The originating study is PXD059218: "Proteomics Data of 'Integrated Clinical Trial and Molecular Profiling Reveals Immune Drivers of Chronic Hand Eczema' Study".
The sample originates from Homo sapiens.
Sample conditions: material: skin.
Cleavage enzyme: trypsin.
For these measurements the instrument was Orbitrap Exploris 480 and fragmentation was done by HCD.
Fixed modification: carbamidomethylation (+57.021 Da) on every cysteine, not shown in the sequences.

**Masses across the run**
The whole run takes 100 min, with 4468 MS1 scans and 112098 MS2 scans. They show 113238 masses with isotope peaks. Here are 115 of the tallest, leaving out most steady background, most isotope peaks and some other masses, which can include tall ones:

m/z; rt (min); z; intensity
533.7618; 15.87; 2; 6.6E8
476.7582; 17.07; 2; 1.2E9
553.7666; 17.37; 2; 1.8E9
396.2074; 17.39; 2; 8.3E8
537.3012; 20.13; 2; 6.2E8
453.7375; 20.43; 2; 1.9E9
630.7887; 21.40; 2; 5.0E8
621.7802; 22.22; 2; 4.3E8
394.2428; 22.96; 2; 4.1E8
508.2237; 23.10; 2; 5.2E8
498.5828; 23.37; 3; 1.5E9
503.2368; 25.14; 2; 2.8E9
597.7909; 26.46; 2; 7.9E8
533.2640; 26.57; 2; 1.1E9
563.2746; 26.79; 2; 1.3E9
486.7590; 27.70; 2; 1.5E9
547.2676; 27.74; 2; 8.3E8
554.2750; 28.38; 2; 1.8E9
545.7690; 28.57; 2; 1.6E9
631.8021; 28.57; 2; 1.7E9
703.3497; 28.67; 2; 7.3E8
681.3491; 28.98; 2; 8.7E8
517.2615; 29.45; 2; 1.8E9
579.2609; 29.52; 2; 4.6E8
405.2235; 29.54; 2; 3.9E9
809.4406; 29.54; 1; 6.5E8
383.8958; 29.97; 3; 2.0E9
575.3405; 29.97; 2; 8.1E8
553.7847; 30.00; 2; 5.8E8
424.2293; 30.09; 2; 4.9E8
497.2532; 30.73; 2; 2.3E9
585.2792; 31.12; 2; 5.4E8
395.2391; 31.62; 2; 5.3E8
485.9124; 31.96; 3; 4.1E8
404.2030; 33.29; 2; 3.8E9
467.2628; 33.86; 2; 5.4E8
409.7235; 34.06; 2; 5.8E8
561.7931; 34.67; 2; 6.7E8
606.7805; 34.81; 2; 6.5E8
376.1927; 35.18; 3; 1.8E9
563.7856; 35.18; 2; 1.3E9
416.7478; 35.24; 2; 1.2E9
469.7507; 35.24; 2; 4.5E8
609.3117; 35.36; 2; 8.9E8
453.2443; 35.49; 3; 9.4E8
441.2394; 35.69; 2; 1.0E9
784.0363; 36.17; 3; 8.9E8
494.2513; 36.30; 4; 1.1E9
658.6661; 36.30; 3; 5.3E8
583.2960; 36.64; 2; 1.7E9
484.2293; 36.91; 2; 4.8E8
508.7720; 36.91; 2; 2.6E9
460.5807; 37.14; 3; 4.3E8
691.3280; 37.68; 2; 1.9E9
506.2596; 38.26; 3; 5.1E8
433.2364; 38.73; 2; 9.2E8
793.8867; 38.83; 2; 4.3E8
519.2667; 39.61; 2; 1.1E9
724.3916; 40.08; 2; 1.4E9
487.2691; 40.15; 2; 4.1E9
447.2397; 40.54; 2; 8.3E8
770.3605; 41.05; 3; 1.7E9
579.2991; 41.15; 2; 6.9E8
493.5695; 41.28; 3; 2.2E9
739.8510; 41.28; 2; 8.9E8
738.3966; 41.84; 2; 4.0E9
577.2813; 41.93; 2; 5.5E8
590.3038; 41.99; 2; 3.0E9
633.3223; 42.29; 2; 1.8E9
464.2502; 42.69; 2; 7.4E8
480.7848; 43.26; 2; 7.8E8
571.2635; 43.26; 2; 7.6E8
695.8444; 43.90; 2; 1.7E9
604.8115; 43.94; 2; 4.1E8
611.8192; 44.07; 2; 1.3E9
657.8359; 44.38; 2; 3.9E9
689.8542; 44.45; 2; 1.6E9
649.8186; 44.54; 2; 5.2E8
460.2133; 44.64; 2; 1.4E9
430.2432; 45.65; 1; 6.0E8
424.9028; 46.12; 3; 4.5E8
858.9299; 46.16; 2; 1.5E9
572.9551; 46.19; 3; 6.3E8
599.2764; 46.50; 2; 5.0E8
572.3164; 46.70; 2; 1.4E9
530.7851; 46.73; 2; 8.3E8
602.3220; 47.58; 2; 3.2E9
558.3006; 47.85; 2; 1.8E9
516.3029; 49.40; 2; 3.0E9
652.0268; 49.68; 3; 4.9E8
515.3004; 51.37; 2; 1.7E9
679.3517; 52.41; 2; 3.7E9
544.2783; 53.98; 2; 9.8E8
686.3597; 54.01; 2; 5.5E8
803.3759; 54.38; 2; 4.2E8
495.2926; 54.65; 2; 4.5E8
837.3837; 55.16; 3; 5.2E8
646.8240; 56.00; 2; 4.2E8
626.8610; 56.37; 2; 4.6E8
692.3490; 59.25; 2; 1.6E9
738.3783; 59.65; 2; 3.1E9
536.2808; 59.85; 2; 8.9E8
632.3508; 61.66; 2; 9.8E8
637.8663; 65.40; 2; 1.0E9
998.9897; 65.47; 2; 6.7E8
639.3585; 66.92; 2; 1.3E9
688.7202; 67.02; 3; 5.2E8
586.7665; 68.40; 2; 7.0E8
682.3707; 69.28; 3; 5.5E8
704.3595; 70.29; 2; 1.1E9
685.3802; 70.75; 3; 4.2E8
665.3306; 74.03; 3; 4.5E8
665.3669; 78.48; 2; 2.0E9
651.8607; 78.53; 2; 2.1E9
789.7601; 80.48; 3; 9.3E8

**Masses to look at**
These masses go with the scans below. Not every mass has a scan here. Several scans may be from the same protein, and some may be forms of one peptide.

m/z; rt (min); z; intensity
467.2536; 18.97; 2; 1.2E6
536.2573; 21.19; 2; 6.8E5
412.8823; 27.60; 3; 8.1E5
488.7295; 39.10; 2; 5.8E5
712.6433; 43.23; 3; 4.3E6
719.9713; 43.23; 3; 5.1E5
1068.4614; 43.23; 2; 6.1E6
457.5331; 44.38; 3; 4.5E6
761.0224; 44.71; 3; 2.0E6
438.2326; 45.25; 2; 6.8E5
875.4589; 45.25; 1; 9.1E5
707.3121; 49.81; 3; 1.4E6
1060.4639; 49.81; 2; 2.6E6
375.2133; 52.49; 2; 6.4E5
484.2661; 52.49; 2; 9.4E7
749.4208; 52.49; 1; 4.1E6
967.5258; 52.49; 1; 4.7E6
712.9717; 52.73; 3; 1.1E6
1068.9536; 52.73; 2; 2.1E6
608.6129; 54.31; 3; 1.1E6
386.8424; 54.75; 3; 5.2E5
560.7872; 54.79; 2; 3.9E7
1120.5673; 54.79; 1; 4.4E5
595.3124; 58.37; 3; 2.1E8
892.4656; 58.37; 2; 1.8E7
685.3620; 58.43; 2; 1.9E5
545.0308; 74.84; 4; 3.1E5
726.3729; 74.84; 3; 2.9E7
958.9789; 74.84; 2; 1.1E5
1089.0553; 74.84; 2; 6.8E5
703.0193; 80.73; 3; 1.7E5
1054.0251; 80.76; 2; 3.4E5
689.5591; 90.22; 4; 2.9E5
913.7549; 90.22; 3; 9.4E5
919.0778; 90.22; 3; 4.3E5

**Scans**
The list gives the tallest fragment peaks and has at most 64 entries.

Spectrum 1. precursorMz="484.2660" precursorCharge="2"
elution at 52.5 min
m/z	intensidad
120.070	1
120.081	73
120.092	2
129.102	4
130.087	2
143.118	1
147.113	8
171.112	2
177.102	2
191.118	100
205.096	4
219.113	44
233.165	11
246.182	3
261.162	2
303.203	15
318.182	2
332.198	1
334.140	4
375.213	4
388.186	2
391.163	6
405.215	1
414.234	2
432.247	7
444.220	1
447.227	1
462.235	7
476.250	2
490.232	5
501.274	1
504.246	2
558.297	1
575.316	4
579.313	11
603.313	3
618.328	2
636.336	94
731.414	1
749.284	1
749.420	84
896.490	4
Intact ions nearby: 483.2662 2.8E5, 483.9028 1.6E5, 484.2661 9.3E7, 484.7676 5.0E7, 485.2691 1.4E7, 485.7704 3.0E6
ID: AFIGFEGVK, probability 99%
Protein: Desmoplakin (DSP, P15924)
Assigned peaks: {"y1": 147.113, "y2": 246.182, "y3": 303.203, "y4": 432.247, "y5": 579.313, "y6": 636.336, "y7": 749.420, "y7^2": 375.213, "y8": 896.490, "b2": 219.113, "b3": 332.198, "y1-H2O": 129.102, "y1-NH3": 130.087, "y4-H2O": 414.234, "y6-H2O": 618.328, "y7-H2O": 731.414, "a2": 191.118, "int(IG-CO)": 143.118, "int(IG)": 171.112, "int(GF-CO)": 177.102, "int(GF)": 205.096, "int(FI-CO)": 233.165, "int(FI)": 261.162, "int(FIG)": 318.182, "int(GFE)": 334.140, "int(GFEG)": 391.163, "int(IGFE)": 447.227, "Imm-F": 120.081}

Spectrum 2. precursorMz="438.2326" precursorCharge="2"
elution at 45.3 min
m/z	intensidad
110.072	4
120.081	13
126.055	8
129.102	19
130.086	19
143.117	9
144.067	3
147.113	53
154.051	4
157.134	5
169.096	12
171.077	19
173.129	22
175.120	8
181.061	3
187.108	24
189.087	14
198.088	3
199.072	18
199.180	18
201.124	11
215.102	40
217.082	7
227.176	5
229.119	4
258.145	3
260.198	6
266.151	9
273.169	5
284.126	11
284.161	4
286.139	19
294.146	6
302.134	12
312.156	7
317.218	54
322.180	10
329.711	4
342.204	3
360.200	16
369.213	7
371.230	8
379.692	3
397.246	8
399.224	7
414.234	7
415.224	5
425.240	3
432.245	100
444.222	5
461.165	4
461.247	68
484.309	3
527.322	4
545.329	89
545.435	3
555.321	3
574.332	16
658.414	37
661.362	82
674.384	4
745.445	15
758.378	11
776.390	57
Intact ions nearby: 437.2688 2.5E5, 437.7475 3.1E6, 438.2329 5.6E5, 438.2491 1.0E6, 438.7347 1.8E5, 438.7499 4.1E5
ID: VDSITGQR, probability 99%
Protein: Desmoplakin (DSP, P15924)
Assigned peaks: {"y1": 175.120, "y3": 360.200, "y4": 461.247, "y5": 574.332, "y6": 661.362, "y7": 776.390, "b2": 215.102, "b3": 302.134, "b4": 415.224, "y4-NH3": 444.222, "y6-H2O^2": 322.180, "y7-H2O": 758.378, "y7-H2O^2": 379.692, "b3-H2O": 284.126, "a2": 187.108}

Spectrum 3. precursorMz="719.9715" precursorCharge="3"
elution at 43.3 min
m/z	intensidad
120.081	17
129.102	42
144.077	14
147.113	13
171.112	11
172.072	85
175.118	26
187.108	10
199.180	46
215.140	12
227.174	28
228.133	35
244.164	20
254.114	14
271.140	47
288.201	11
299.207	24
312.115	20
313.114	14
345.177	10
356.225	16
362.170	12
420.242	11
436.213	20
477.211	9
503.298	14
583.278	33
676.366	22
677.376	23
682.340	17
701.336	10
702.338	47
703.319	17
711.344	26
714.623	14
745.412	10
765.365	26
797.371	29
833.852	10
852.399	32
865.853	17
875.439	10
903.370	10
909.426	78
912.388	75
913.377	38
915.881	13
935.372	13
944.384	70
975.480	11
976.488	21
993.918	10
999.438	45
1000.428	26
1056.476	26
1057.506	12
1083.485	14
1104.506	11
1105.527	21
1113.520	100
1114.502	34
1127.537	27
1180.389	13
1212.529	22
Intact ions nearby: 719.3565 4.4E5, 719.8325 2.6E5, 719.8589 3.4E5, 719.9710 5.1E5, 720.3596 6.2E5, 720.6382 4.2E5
ID: unknown

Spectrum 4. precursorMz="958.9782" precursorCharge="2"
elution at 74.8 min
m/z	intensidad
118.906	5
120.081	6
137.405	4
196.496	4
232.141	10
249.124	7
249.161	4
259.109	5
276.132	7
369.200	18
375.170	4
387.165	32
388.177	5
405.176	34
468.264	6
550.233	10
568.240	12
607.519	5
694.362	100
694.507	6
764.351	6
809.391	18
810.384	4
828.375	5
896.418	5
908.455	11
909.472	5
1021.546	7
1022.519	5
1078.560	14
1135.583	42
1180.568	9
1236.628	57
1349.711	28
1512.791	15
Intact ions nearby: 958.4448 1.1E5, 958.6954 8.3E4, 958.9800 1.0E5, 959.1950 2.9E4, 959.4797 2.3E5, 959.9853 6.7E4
ID: EFQYLTGGLVDPEVHGR, probability 99%
Protein: Desmoplakin (DSP, P15924)
Assigned peaks: {"y2": 232.141, "y3": 369.200, "y4": 468.264, "y6": 694.362, "y7": 809.391, "y8": 908.455, "y9": 1021.546, "y10": 1078.560, "y11": 1135.583, "y12": 1236.628, "y13": 1349.711, "y14": 1512.791, "b3": 405.176, "b4": 568.240, "b8": 896.418, "b2-H2O": 259.109, "b3-H2O": 387.165, "b4-H2O": 550.233, "b6-H2O": 764.351, "a2": 249.124, "int(FQ)": 276.132, "Imm-F": 120.081}

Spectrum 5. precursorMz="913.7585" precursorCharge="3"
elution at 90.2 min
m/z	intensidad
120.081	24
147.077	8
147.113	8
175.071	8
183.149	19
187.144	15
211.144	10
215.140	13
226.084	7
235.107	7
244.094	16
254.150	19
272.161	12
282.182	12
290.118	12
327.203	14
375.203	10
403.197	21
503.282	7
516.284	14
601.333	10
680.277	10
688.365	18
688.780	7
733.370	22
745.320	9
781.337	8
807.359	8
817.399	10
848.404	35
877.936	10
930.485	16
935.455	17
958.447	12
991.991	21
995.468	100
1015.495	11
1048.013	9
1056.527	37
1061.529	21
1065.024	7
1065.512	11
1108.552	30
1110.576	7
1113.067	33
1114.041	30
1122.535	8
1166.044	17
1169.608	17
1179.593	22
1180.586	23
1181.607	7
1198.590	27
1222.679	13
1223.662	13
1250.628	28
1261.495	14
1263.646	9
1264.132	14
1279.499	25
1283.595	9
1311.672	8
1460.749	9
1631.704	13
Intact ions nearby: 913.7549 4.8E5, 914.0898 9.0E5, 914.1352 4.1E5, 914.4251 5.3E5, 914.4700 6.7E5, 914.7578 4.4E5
ID: SSSFSDTLEESSPIAAIFDTENLEK + a sodium ion in place of a proton (+21.982 Da) (site open), probability 90%
Protein: Desmoplakin (DSP, P15924)
Assigned peaks: {"y1": 147.113, "y4": 503.282, "y6": 733.370, "y7": 848.404, "y8": 995.468, "y9": 1108.552, "y10": 1179.593, "y11": 1250.628, "y13": 1460.749, "y19^2": 1065.024, "y20^2": 1122.535, "y21^2": 1166.044, "b2": 175.071, "b12": 1279.499, "b16": 1631.704, "b3-H2O": 244.094, "b8-H2O": 807.359, "b12-H2O": 1261.495, "a2": 147.077, "int(PIA)": 282.182, "Imm-F": 120.081, "y10 isotope": 1180.586}

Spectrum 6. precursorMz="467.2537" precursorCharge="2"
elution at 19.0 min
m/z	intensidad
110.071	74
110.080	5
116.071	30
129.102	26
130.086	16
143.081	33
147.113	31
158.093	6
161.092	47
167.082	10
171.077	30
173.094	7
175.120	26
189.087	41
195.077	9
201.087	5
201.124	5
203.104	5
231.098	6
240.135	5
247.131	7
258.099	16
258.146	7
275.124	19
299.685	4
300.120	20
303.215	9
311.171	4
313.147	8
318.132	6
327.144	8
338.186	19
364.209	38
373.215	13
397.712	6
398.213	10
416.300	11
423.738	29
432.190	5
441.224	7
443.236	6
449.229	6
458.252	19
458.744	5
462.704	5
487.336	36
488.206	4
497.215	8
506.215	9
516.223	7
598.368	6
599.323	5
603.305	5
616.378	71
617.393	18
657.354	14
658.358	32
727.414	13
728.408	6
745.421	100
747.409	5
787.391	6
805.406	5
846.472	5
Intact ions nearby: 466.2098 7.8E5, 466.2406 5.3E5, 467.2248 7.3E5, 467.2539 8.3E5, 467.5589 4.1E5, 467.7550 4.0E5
ID: STEEAIRK, probability 99%
Protein: Desmoplakin (DSP, P15924)
Assigned peaks: {"y1": 147.113, "y2": 303.215, "y3": 416.300, "y4": 487.336, "y5": 616.378, "y6": 745.421, "y6^2": 373.215, "y7": 846.472, "y7^2": 423.738, "b2": 189.087, "b3": 318.132, "b7": 787.391, "y1-H2O": 129.102, "y1-NH3": 130.086, "y5-H2O": 598.368, "y5-H2O^2": 299.685, "y6-H2O": 727.414, "y6-H2O^2": 364.209, "b2-H2O": 171.077, "b3-H2O": 300.120, "a2": 161.092, "precursor-H2O^2": 458.252, "precursor-NH3^2": 458.744, "int(EA-CO)": 173.094, "int(EA)": 201.087, "int(TE-CO)": 203.104, "int(TE)": 231.098}

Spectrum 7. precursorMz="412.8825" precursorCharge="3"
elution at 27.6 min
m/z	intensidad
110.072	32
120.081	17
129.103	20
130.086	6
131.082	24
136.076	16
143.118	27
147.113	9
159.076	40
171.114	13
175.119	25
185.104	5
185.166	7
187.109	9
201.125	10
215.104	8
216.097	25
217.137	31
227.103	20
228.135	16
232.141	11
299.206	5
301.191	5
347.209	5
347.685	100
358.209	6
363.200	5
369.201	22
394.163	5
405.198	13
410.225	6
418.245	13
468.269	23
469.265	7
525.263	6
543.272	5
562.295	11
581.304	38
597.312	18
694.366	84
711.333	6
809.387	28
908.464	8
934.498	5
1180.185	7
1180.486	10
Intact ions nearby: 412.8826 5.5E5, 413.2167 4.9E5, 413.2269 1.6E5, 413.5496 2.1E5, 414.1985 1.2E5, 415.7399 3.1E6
Relative to scan 4, the neutral mass is about 680.32 Da lighter. The peaks in common include scan 4's y2, y3, y4, y6, y7 and y8. Moved by the same mass: that scan's b8 to 216.097 (b3 here).
ID: TGGLVDPEVHGR, probability 99%
Protein: Desmoplakin (DSP, P15924)
Assigned peaks: {"y1": 175.119, "y2": 232.141, "y3": 369.201, "y3^2": 185.104, "y4": 468.269, "y5": 597.312, "y6": 694.366, "y6^2": 347.685, "y7": 809.387, "y7^2": 405.198, "y8": 908.464, "b2": 159.076, "b3": 216.097, "b6": 543.272, "b6-H2O": 525.263, "a2": 131.082, "int(GL-CO)": 143.118, "int(GL)": 171.114, "int(VD-CO)": 187.109, "int(VD)": 215.104, "int(PE)": 227.103, "int(GGL)": 228.135, "Imm-H": 110.072}

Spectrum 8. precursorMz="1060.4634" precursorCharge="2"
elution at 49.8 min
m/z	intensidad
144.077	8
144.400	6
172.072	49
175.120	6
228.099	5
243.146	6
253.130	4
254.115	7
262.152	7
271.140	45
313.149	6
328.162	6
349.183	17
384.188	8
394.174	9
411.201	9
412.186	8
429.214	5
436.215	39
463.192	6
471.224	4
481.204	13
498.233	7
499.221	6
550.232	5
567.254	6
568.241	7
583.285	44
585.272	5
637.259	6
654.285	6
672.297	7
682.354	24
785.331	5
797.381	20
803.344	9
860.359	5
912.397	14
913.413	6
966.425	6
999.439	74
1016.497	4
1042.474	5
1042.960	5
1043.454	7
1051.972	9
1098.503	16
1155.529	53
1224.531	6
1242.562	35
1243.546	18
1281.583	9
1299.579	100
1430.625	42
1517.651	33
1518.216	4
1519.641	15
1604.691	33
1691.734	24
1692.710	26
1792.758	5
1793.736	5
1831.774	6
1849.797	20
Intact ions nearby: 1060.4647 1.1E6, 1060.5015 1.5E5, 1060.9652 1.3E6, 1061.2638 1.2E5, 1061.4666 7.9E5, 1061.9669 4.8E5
ID: NGVGTSSSMGSGVSDDVFSSSR, probability 99%
Protein: Desmoplakin (DSP, P15924)
Assigned peaks: {"y1": 175.120, "y2": 262.152, "y3": 349.183, "y4": 436.215, "y5": 583.285, "y6": 682.354, "y7": 797.381, "y9": 999.439, "y10": 1098.503, "y11": 1155.529, "y12": 1242.562, "y13": 1299.579, "y14": 1430.625, "y15": 1517.651, "y16": 1604.691, "y17": 1691.734, "y18": 1792.758, "y19": 1849.797, "b2": 172.072, "b3": 271.140, "b4": 328.162, "b5": 429.214, "y13-H2O": 1281.583, "y19-H2O": 1831.774, "y20-NH3^2": 966.425, "b3-H2O": 253.130, "b3-NH3": 254.115, "b5-H2O": 411.201, "b5-NH3": 412.186, "b6-H2O": 498.233, "b6-NH3": 499.221, "b8-H2O": 672.297, "b9-H2O": 803.344, "b10-H2O": 860.359, "b17-H2O": 1519.641, "a2": 144.077, "a3": 243.146}

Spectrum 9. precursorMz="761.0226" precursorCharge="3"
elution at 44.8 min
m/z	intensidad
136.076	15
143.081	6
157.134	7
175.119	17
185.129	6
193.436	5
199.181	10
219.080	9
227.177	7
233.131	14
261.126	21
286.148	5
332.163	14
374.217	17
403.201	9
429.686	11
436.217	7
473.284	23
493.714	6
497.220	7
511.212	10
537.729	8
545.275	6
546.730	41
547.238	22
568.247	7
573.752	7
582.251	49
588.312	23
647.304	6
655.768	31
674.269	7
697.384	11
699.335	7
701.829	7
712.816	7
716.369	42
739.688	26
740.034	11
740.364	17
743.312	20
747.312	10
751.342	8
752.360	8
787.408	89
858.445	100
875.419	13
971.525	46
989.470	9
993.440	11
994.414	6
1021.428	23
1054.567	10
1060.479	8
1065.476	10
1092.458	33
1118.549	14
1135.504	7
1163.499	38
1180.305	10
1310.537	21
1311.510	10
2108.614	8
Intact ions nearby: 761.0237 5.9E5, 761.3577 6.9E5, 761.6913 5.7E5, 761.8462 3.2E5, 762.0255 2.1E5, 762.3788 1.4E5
ID: ADRDESSPYAAM(+15.99)LAAQDVAQR, probability 99%
Protein: Small ribosomal subunit protein uS11 (RPS14, P62263)
Assigned peaks: {"y1": 175.119, "y3": 374.217, "y4": 473.284, "y5": 588.312, "y6": 716.369, "y7": 787.408, "y8": 858.445, "y9": 971.525, "y10": 1118.549, "b6": 674.269, "b8^2": 429.686, "b9": 1021.428, "b9^2": 511.212, "b10": 1092.458, "b10^2": 546.730, "b11": 1163.499, "b11^2": 582.251, "b12": 1310.537, "b12^2": 655.768, "y2-NH3": 286.148, "y6-NH3": 699.335, "y10-CH4SO": 1054.567, "y14-NH3^2": 752.360, "b10-H2O^2": 537.729, "a11": 1135.504, "precursor-CH4SO^3": 739.688, "int(AA)": 143.081, "int(LA-CO)": 157.134, "int(LA)": 185.129, "int(AM(+15.99))": 219.080, "int(PY-CO)": 233.131, "int(PY)": 261.126, "int(PYA)": 332.163, "int(PYAA)": 403.201, "Imm-Y": 136.076}

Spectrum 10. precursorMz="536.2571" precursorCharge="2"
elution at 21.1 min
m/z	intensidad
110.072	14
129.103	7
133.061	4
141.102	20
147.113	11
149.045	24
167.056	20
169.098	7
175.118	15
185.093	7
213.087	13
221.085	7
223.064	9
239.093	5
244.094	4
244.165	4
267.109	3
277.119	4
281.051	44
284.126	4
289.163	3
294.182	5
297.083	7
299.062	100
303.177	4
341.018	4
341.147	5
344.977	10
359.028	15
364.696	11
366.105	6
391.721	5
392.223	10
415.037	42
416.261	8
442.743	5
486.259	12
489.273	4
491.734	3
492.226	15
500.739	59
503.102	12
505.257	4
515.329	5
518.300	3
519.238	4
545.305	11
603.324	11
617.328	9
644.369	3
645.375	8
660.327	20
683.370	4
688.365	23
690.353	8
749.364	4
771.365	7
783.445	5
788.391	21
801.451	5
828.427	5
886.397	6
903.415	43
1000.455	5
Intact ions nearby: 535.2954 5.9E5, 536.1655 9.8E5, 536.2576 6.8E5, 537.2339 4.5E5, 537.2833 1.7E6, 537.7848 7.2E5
ID: APDQDEIQR, probability 99%
Protein: Lysosomal protective protein (CTSA, P10619)
Assigned peaks: {"y1": 175.118, "y2": 303.177, "y3": 416.261, "y4": 545.305, "y5": 660.327, "y6": 788.391, "y7": 903.415, "y8": 1000.455, "y8^2": 500.739, "b2": 169.098, "b3": 284.126, "y6-NH3": 771.365, "y7-NH3": 886.397, "y8-H2O^2": 491.734, "y8-NH3^2": 492.226, "a2": 141.102, "int(PDQ)": 341.147}

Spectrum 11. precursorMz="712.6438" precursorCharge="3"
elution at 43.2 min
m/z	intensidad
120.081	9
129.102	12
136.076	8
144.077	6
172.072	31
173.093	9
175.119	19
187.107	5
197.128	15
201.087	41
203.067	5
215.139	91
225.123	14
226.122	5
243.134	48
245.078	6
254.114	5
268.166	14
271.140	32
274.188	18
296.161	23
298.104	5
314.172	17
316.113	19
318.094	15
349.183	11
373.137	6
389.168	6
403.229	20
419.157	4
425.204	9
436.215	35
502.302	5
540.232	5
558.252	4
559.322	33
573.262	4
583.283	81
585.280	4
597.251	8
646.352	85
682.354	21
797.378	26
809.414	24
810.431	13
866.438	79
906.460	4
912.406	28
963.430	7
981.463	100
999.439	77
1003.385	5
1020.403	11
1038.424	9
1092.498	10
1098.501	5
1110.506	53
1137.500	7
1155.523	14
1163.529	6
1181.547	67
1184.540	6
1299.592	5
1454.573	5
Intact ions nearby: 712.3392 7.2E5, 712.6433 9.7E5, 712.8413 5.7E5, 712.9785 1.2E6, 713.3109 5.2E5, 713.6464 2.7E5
Compared with scan 8, the neutral mass is about 16.00 Da heavier. Recurring here: scan 8's y4, y5, y6, y7, y9, y10, y11 and y13.
ID: NGVGTSSSM(+15.99)GSGVSDDVFSSSR, probability 99%
Protein: Desmoplakin (DSP, P15924)
Assigned peaks: {"y1": 175.119, "y3": 349.183, "y4": 436.215, "y5": 583.283, "y6": 682.354, "y7": 797.378, "y8": 912.406, "y9": 999.439, "y10": 1098.501, "y11": 1155.523, "y13": 1299.592, "b2": 172.072, "b3": 271.140, "b12": 1038.424, "b16": 1454.573, "b3-NH3": 254.114, "b12-H2O": 1020.403, "a2": 144.077, "int(SDD)": 318.094, "Imm-F": 120.081}
Likely co-fragmented peptide: ELAEDGYSGVEVR (2+), giving b2 243.134, y2 274.188, b3 314.172, y3 403.229, y4 502.302, y5 559.322, y6 646.352, y7 809.414, y8 866.438, y9 981.463, y10 1110.506, y11 1181.547

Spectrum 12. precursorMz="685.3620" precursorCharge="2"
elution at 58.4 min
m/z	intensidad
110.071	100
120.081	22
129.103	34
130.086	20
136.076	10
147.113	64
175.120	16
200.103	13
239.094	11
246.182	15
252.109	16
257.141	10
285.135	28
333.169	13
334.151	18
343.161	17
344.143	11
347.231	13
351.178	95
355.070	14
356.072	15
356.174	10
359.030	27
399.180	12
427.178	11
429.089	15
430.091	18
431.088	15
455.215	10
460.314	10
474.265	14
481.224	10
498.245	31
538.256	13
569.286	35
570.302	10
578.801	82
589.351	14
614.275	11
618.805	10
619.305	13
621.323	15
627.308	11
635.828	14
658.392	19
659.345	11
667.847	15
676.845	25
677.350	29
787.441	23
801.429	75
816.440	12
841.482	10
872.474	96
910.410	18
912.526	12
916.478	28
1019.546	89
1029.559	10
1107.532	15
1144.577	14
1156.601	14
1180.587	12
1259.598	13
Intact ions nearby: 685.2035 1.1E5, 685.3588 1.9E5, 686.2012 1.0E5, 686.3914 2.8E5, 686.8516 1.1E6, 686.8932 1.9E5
ID: VNHFAPDELTVK, probability 99%
Protein: Heat shock protein beta-1 (HSPB1, P04792)
Assigned peaks: {"y1": 147.113, "y2": 246.182, "y3": 347.231, "y4": 460.314, "y5": 589.351, "y7": 801.429, "y8": 872.474, "y9": 1019.546, "y10": 1156.601, "y10^2": 578.801, "y11^2": 635.828, "b3": 351.178, "b4": 498.245, "b5": 569.286, "b8": 910.410, "y1-H2O": 129.103, "y1-NH3": 130.086, "y11-NH3^2": 627.308, "b3-H2O": 333.169, "b3-NH3": 334.151, "b4-NH3": 481.224, "b10-NH3": 1107.532, "precursor-NH3^2": 676.845, "int(NH)": 252.109, "int(HF-CO)": 257.141, "int(HF)": 285.135, "int(HFA)": 356.174, "int(NHF)": 399.180, "int(PDEL)": 455.215, "Imm-H": 110.071, "Imm-F": 120.081, "precursor-NH3^2 isotope": 677.350}

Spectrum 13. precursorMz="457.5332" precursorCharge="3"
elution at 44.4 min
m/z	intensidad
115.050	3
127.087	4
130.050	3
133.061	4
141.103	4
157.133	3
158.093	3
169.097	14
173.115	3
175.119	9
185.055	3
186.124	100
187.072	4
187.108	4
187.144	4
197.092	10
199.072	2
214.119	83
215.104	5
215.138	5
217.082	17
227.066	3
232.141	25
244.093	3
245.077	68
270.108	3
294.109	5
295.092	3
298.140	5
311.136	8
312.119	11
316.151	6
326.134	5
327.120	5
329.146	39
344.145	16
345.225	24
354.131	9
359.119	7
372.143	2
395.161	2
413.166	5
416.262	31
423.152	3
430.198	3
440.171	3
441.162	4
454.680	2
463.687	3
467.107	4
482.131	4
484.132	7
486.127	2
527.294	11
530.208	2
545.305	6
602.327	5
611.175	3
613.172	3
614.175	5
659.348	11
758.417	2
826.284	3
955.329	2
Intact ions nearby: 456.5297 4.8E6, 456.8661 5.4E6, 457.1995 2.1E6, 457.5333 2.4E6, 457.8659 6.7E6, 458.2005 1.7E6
ID: MNVEEAGGEALGR with a potassium ion in place of a proton (+37.956 Da) (unlocalised), probability 90%
Protein: Hemoglobin subunit epsilon (HBE1, P02100) (or a close relative)
Assigned peaks: {"y1": 175.119, "y2": 232.141, "y3": 345.225, "y3^2": 173.115, "y4": 416.262, "y5": 545.305, "y6": 602.327, "y7": 659.348, "b8": 826.284, "b9": 955.329, "y1-NH3": 158.093, "y5-H2O": 527.294, "int(GGE)": 244.093}

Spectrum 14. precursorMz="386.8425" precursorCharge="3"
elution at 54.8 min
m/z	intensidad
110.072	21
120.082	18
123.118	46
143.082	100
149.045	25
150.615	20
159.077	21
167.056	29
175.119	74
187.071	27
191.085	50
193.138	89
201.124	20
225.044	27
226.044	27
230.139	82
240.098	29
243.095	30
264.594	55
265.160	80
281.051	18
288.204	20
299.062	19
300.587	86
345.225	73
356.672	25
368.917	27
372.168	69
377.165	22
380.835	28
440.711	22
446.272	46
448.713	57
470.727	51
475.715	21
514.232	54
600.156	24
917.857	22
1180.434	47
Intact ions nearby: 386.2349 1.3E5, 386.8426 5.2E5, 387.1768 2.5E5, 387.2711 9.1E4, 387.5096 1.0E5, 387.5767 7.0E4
ID: SMVEDITGLR + a calcium ion in place of two protons (+37.947 Da) (site open), probability 90%
Protein: Desmoplakin (DSP, P15924)
Assigned peaks: {"y1": 175.119, "y2": 288.204, "y3": 345.225, "y4": 446.272, "y6^2": 356.672, "y8^2": 470.727, "b5": 600.156, "a2": 191.085, "precursor-H2O^3": 380.835}

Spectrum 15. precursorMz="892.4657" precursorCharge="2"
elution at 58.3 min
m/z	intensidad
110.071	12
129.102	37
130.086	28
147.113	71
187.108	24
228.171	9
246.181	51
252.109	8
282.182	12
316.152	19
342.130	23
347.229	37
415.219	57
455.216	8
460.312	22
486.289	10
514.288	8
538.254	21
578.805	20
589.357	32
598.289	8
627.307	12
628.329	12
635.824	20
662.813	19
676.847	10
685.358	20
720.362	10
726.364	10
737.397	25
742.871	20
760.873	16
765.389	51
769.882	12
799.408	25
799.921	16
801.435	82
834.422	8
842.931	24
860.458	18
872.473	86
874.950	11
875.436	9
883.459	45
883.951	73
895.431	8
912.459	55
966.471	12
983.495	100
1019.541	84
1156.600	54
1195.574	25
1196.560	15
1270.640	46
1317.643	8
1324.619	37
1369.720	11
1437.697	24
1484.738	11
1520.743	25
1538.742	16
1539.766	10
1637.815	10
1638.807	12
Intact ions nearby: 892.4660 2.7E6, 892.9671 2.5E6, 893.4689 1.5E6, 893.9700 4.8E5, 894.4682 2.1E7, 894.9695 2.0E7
Compared with scan 12, this peptide measures about 414.21 Da heavier. Recurring here: scan 12's y4, y5, y7, y8, y9, y10, y10^2 and y11^2. Moved by the same mass: that scan's b3 to 765.389 (b7 here), b4 to 912.459 (b8 here), b5 to 983.495 (b9 here), b8 to 1324.619 (b12 here).
ID: VSLDVNHFAPDELTVK, probability 99%
Protein: Heat shock protein beta-1 (HSPB1, P04792)
Assigned peaks: {"y1": 147.113, "y2": 246.181, "y3": 347.229, "y4": 460.312, "y5": 589.357, "y7": 801.435, "y8": 872.473, "y9": 1019.541, "y10": 1156.600, "y10^2": 578.805, "y11": 1270.640, "y11^2": 635.824, "y12": 1369.720, "y12^2": 685.358, "y13": 1484.738, "y13^2": 742.871, "y14^2": 799.408, "y15^2": 842.931, "b2": 187.108, "b4": 415.219, "b5": 514.288, "b6": 628.329, "b7": 765.389, "b8": 912.459, "b9": 983.495, "b11": 1195.574, "b11^2": 598.289, "b12": 1324.619, "b12^2": 662.813, "b13": 1437.697, "b14": 1538.742, "b14^2": 769.882, "b15": 1637.815, "y1-H2O": 129.102, "y1-NH3": 130.086, "y2-H2O": 228.171, "y11-NH3^2": 627.307, "y12-NH3^2": 676.847, "y15-NH3^2": 834.422, "b3-H2O": 282.182, "b8-NH3": 895.431, "b9-NH3": 966.471, "b14-H2O": 1520.743, "b14-H2O^2": 760.873, "a5": 486.289, "a7": 737.397, "precursor-H2O^2": 883.459, "precursor-NH3^2": 883.951, "int(NH)": 252.109, "int(SLD)": 316.152, "int(PDE)": 342.130, "int(PDEL)": 455.216, "Imm-H": 110.071, "b15 isotope": 1638.807}

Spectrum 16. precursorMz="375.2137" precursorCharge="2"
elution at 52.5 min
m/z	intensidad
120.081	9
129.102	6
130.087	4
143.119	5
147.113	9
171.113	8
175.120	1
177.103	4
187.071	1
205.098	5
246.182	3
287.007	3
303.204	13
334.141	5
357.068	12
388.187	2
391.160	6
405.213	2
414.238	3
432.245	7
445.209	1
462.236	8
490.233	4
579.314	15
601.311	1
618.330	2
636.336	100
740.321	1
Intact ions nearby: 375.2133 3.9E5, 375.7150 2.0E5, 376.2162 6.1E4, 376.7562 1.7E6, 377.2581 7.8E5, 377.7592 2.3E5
Compared with scan 1, this peptide measures about 218.10 Da lighter. The two peak together, so the shorter may have broken off the longer in the ion source. The peaks in common include scan 1's y1, y2, y3, y4, y5 and y6.
ID: IGFEGVK, probability 99%
Protein: Desmoplakin (DSP, P15924)
Assigned peaks: {"y1": 147.113, "y2": 246.182, "y3": 303.204, "y4": 432.245, "y5": 579.314, "y6": 636.336, "b2": 171.113, "y1-H2O": 129.102, "y1-NH3": 130.087, "y4-H2O": 414.238, "y6-H2O": 618.330, "a2": 143.119, "int(GF-CO)": 177.103, "int(EG)": 187.071, "int(GF)": 205.098, "int(GFE)": 334.141, "int(GFEG)": 391.160, "Imm-F": 120.081}

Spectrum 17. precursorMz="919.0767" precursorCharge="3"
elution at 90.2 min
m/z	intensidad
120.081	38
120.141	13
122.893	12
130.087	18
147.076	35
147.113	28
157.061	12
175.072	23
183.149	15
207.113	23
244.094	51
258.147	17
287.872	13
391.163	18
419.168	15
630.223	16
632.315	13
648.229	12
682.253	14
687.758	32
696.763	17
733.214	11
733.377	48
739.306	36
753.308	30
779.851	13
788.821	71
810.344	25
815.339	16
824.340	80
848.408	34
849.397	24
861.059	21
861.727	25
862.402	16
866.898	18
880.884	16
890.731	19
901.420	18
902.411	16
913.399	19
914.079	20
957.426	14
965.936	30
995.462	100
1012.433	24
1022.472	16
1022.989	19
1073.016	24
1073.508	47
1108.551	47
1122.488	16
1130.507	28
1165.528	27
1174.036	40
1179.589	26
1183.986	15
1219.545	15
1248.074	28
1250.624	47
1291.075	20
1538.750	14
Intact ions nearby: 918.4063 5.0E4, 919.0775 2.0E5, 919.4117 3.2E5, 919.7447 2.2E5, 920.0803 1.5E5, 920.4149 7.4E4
Compared with scan 5, this peptide measures about 15.95 Da heavier. The peaks in common include scan 5's b2, y1, y6, y7, y8, y9, y10 and y11. Shifted by that mass, divided by the ion's charge: scan 5's y19^2 to 1073.016, y20^2 to 1130.507, y21^2 to 1174.036.
ID: SSSFSDTLEESSPIAAIFDTENLEK with a calcium ion in place of two protons (+37.947 Da); the site is not settled, probability 90%
Protein: Desmoplakin (DSP, P15924)
Assigned peaks: {"y1": 147.113, "y5": 632.315, "y6": 733.377, "y7": 848.408, "y8": 995.462, "y9": 1108.551, "y10": 1179.589, "y11": 1250.624, "y16^2": 901.420, "y17^2": 965.936, "y18^2": 1022.472, "y19^2": 1073.016, "y20^2": 1130.507, "y21^2": 1174.036, "y23^2": 1291.075, "y23^3": 861.059, "b2": 175.072, "y1-NH3": 130.087, "y2-H2O": 258.147, "y17-NH3^2": 957.426, "y21-NH3^2": 1165.528, "b2-H2O": 157.061, "b3-H2O": 244.094, "b4-H2O": 391.163, "a2": 147.076, "precursor-NH3^3": 913.399, "Imm-F": 120.081}

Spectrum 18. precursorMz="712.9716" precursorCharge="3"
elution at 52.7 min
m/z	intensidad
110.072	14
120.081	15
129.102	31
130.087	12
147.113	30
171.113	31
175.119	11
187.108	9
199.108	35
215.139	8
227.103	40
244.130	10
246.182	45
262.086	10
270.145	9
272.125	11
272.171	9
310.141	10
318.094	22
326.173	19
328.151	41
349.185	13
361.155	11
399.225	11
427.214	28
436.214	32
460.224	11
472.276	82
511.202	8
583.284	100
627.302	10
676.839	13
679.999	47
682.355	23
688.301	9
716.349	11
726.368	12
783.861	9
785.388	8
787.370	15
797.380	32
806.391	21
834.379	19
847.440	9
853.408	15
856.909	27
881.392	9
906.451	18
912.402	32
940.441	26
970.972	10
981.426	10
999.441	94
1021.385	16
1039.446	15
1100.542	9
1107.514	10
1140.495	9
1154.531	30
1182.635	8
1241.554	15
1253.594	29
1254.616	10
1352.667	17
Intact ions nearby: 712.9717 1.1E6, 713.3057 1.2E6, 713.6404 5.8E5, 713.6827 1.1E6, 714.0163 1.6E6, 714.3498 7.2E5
Relative to scan 11, the neutral mass is about 0.98 Da heavier. The peaks in common include scan 11's y1, y3, y4, y5, y6, y7, y8 and y9. Shifted by that mass: scan 11's b3 to 272.125.
ID: N(+0.98)GVGTSSSM(+15.99)GSGVSDDVFSSSR, probability 85%
Protein: Desmoplakin (DSP, P15924)
Assigned peaks: {"y1": 175.119, "y3": 349.185, "y4": 436.214, "y5": 583.284, "y6": 682.355, "y7": 797.380, "y8": 912.402, "y9": 999.441, "b3": 272.125, "y9-H2O": 981.426, "b12-H2O": 1021.385, "a3": 244.130, "int(SDD)": 318.094, "Imm-F": 120.081}

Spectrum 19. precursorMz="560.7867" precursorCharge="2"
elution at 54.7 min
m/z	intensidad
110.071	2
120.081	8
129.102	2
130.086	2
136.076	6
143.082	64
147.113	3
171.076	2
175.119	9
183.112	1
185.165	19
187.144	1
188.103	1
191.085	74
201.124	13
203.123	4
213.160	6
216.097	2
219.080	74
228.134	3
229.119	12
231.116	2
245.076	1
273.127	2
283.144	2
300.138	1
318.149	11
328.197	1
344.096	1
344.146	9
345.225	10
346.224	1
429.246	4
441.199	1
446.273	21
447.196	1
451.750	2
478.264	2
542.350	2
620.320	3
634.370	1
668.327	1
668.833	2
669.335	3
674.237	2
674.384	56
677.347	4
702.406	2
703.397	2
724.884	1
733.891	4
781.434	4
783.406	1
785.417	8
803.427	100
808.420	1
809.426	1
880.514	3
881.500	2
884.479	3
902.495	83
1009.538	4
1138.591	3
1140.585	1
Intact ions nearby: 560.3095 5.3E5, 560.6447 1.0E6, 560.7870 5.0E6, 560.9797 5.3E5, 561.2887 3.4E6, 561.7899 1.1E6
Against scan 14, this peptide measures about 37.95 Da lighter. The peaks in common include that scan's y1, y3 and y4. Moved by the same mass, divided by the ion's charge: scan 14's y8^2 to 451.750.
ID: SMVEDITGLR, probability 99%
Protein: Desmoplakin (DSP, P15924)
Assigned peaks: {"y1": 175.119, "y3": 345.225, "y4": 446.273, "y6": 674.384, "y7": 803.427, "y8": 902.495, "y8^2": 451.750, "b2": 219.080, "b3": 318.149, "b4": 447.196, "y3-NH3": 328.197, "y4-NH3": 429.246, "y7-H2O": 785.417, "y8-H2O": 884.479, "b3-H2O": 300.138, "a2": 191.085, "int(VE-CO)": 201.124, "int(MV-CO)": 203.123, "int(VE)": 229.119, "int(MV)": 231.116, "int(ED)": 245.076, "int(VED)": 344.146}

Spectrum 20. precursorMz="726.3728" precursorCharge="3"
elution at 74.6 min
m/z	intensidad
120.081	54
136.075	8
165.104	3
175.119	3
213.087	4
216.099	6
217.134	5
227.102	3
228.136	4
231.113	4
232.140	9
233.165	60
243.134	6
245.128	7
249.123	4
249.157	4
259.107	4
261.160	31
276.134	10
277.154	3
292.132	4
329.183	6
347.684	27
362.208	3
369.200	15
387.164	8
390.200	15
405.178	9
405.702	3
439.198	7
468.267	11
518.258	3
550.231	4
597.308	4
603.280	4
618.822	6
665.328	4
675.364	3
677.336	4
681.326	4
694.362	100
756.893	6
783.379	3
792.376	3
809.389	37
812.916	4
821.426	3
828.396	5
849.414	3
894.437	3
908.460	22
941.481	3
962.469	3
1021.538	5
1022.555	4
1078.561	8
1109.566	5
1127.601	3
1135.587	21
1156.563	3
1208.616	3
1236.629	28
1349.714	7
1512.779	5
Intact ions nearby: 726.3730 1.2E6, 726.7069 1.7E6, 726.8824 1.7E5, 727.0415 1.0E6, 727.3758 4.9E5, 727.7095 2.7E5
Relative to scan 4, this peptide measures about 260.15 Da heavier. The two peak together, so the shorter may have broken off the longer in the ion source. Recurring here: that scan's y7, y8, y9, y10, y11, y12, y13 and y14. Moved by the same mass: that scan's b3 to 665.328 (b5 here), b4 to 828.396 (b6 here), b8 to 1156.563 (b10 here).
ID: FLEFQYLTGGLVDPEVHGR, probability 99%
Protein: Desmoplakin (DSP, P15924)
Assigned peaks: {"y1": 175.119, "y2": 232.140, "y3": 369.200, "y4": 468.267, "y5": 597.308, "y6": 694.362, "y6^2": 347.684, "y7": 809.389, "y8": 908.460, "y9": 1021.538, "y10": 1078.561, "y11": 1135.587, "y12": 1236.629, "y12^2": 618.822, "y13": 1349.714, "y13^2": 675.364, "y14": 1512.779, "y14^2": 756.893, "b2": 261.160, "b3": 390.200, "b5": 665.328, "b6": 828.396, "b7": 941.481, "b10": 1156.563, "y6-NH3": 677.336, "a2": 233.165, "a3": 362.208, "int(DP)": 213.087, "int(TGG)": 216.099, "int(PE)": 227.102, "int(GGL)": 228.136, "int(LE)": 243.134, "int(FQ)": 276.134, "int(YL)": 277.154, "int(LTGG)": 329.183, "int(EFQ-H2O)": 387.164, "int(EFQ)": 405.178, "int(FQY)": 439.198, "int(LEFQ)": 518.258, "Imm-F": 120.081, "Imm-Y": 136.075}

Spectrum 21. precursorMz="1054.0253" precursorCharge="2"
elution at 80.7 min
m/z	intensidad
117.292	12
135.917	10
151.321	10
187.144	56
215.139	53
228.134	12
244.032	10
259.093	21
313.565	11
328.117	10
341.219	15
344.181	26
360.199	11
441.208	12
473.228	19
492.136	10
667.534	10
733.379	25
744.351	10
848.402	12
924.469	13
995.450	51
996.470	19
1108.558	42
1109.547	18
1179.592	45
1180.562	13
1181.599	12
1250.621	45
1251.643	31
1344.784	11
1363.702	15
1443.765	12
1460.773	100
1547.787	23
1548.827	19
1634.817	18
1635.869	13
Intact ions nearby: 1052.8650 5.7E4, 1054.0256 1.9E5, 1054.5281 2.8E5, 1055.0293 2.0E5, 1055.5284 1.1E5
Against scan 5, this peptide measures about 632.22 Da lighter. Shared peaks include that scan's y6, y7, y8, y9, y10, y11 and y13.
ID: TLEESSPIAAIFDTENLEK, probability 99%
Protein: Desmoplakin (DSP, P15924)
Assigned peaks: {"y6": 733.379, "y7": 848.402, "y8": 995.450, "y9": 1108.558, "y10": 1179.592, "y11": 1250.621, "y12": 1363.702, "y13": 1460.773, "y14": 1547.787, "y15": 1634.817, "b2": 215.139, "b3": 344.181, "b4": 473.228, "b7": 744.351, "y13-NH3": 1443.765, "a2": 187.144, "int(NL)": 228.134, "int(EE)": 259.093}

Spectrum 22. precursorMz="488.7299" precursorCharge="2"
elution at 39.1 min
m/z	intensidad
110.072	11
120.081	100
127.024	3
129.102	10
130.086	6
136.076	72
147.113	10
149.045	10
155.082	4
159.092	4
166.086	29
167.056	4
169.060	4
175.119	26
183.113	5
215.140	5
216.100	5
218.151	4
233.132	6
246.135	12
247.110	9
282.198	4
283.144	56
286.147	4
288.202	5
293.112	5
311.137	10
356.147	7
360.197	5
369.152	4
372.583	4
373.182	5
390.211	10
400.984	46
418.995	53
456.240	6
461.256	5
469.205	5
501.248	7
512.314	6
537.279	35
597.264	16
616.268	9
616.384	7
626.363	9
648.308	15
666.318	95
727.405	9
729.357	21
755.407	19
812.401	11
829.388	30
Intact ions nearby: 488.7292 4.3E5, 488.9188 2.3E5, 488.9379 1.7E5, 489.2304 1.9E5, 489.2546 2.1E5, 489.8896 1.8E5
ID: FYEFSQR, probability 99%
Protein: CYFIP-related Rac1 interactor B (CYRIB, Q9NUQ9)
Assigned peaks: {"y1": 175.119, "y3": 390.211, "y4": 537.279, "y5": 666.318, "y6": 829.388, "b2": 311.137, "y2-NH3": 286.147, "y3-NH3": 373.182, "y5-H2O": 648.308, "a2": 283.144, "int(SQ)": 216.100, "int(YE)": 293.112, "Imm-F": 120.081, "Imm-Y": 136.076}

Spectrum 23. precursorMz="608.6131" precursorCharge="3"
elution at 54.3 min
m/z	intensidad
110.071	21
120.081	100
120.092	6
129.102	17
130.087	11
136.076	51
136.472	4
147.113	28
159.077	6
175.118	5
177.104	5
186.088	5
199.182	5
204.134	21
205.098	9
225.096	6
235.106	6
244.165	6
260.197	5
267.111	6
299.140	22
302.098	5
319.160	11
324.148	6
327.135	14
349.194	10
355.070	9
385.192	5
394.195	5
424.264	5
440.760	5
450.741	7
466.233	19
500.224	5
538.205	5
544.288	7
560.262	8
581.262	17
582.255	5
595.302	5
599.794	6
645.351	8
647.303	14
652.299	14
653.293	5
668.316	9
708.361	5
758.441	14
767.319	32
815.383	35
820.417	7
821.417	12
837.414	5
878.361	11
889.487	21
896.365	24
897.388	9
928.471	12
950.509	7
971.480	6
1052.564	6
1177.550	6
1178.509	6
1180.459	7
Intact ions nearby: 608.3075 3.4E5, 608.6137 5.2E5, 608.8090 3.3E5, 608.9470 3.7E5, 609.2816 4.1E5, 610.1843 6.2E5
ID: FGAFHSPALEDADFDGK, probability 99%
Protein: EH domain-containing protein 2 (EHD2, Q9NZN4)
Assigned peaks: {"y1": 147.113, "y2": 204.134, "y3": 319.160, "y4": 466.233, "y5": 581.262, "y6": 652.299, "y7": 767.319, "y8": 896.365, "y11": 1177.550, "b2": 205.098, "b5": 560.262, "b6": 647.303, "b6^2": 324.148, "b8": 815.383, "b9": 928.471, "y1-H2O": 129.102, "y1-NH3": 130.087, "y8-H2O": 878.361, "a2": 177.104, "int(HS)": 225.096, "int(DAD)": 302.098, "Imm-H": 110.071, "Imm-F": 120.081}

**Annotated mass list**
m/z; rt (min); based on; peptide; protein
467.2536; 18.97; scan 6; STEEAIRK; DSP
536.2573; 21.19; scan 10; APDQDEIQR; CTSA
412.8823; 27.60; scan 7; TGGLVDPEVHGR; DSP
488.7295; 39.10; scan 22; FYEFSQR; CYRIB
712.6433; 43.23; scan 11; NGVGTSSSM(+15.99)GSGVSDDVFSSSR; DSP
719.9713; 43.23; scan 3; unknown; -
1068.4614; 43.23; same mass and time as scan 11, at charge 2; NGVGTSSSM(+15.99)GSGVSDDVFSSSR; DSP
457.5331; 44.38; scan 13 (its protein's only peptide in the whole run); MNVEEAGGEALGR plus a potassium ion in place of a proton (+37.956 Da), site not determined; HBE1 (or a close relative) (rests on one peptide)
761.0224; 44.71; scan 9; ADRDESSPYAAM(+15.99)LAAQDVAQR; RPS14
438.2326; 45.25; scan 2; VDSITGQR; DSP
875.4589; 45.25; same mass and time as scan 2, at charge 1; VDSITGQR; DSP
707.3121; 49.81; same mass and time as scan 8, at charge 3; NGVGTSSSMGSGVSDDVFSSSR; DSP
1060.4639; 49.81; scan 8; NGVGTSSSMGSGVSDDVFSSSR; DSP
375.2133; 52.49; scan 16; IGFEGVK; DSP
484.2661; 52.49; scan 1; AFIGFEGVK; DSP
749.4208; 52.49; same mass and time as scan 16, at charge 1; IGFEGVK; DSP
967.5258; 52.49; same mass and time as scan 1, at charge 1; AFIGFEGVK; DSP
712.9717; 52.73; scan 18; N(+0.98)GVGTSSSM(+15.99)GSGVSDDVFSSSR; DSP
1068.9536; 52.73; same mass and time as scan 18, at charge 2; N(+0.98)GVGTSSSM(+15.99)GSGVSDDVFSSSR; DSP
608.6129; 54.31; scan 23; FGAFHSPALEDADFDGK; EHD2
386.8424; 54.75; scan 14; SMVEDITGLR + a calcium ion in place of two protons (+37.947 Da) (site open); DSP
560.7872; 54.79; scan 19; SMVEDITGLR; DSP
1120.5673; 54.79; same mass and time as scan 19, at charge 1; SMVEDITGLR; DSP
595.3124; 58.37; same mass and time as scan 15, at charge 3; VSLDVNHFAPDELTVK; HSPB1
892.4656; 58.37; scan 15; VSLDVNHFAPDELTVK; HSPB1
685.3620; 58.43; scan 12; VNHFAPDELTVK; HSPB1
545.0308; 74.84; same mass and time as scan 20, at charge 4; FLEFQYLTGGLVDPEVHGR; DSP
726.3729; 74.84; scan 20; FLEFQYLTGGLVDPEVHGR; DSP
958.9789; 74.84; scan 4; EFQYLTGGLVDPEVHGR; DSP
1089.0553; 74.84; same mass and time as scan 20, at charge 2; FLEFQYLTGGLVDPEVHGR; DSP
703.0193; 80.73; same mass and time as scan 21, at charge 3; TLEESSPIAAIFDTENLEK; DSP
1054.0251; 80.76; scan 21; TLEESSPIAAIFDTENLEK; DSP
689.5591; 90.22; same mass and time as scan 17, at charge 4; SSSFSDTLEESSPIAAIFDTENLEK with a calcium ion in place of two protons (+37.947 Da); the site is not settled; DSP
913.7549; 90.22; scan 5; SSSFSDTLEESSPIAAIFDTENLEK with a sodium ion in place of a proton (+21.982 Da) (unlocalised); DSP
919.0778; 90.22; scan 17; SSSFSDTLEESSPIAAIFDTENLEK with a calcium ion in place of two protons (+37.947 Da) (unlocalised); DSP

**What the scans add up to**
- Scans 1, 2, 4, 5, 6, 7, 8, 11, 14, 16, 17, 18, 19, 20 and 21: 11 peptides of Desmoplakin (DSP, P15924). These scans cover residues 2565-2586, 2606-2630, 2642-2649, 2694-2702, 2726-2744, 2746-2753 and 2792-2801 of its 2871 residues.
- Scans 12 and 15: 2 peptides of Heat shock protein beta-1 (HSPB1, P04792). These scans cover residues 97-112 of its 205 residues.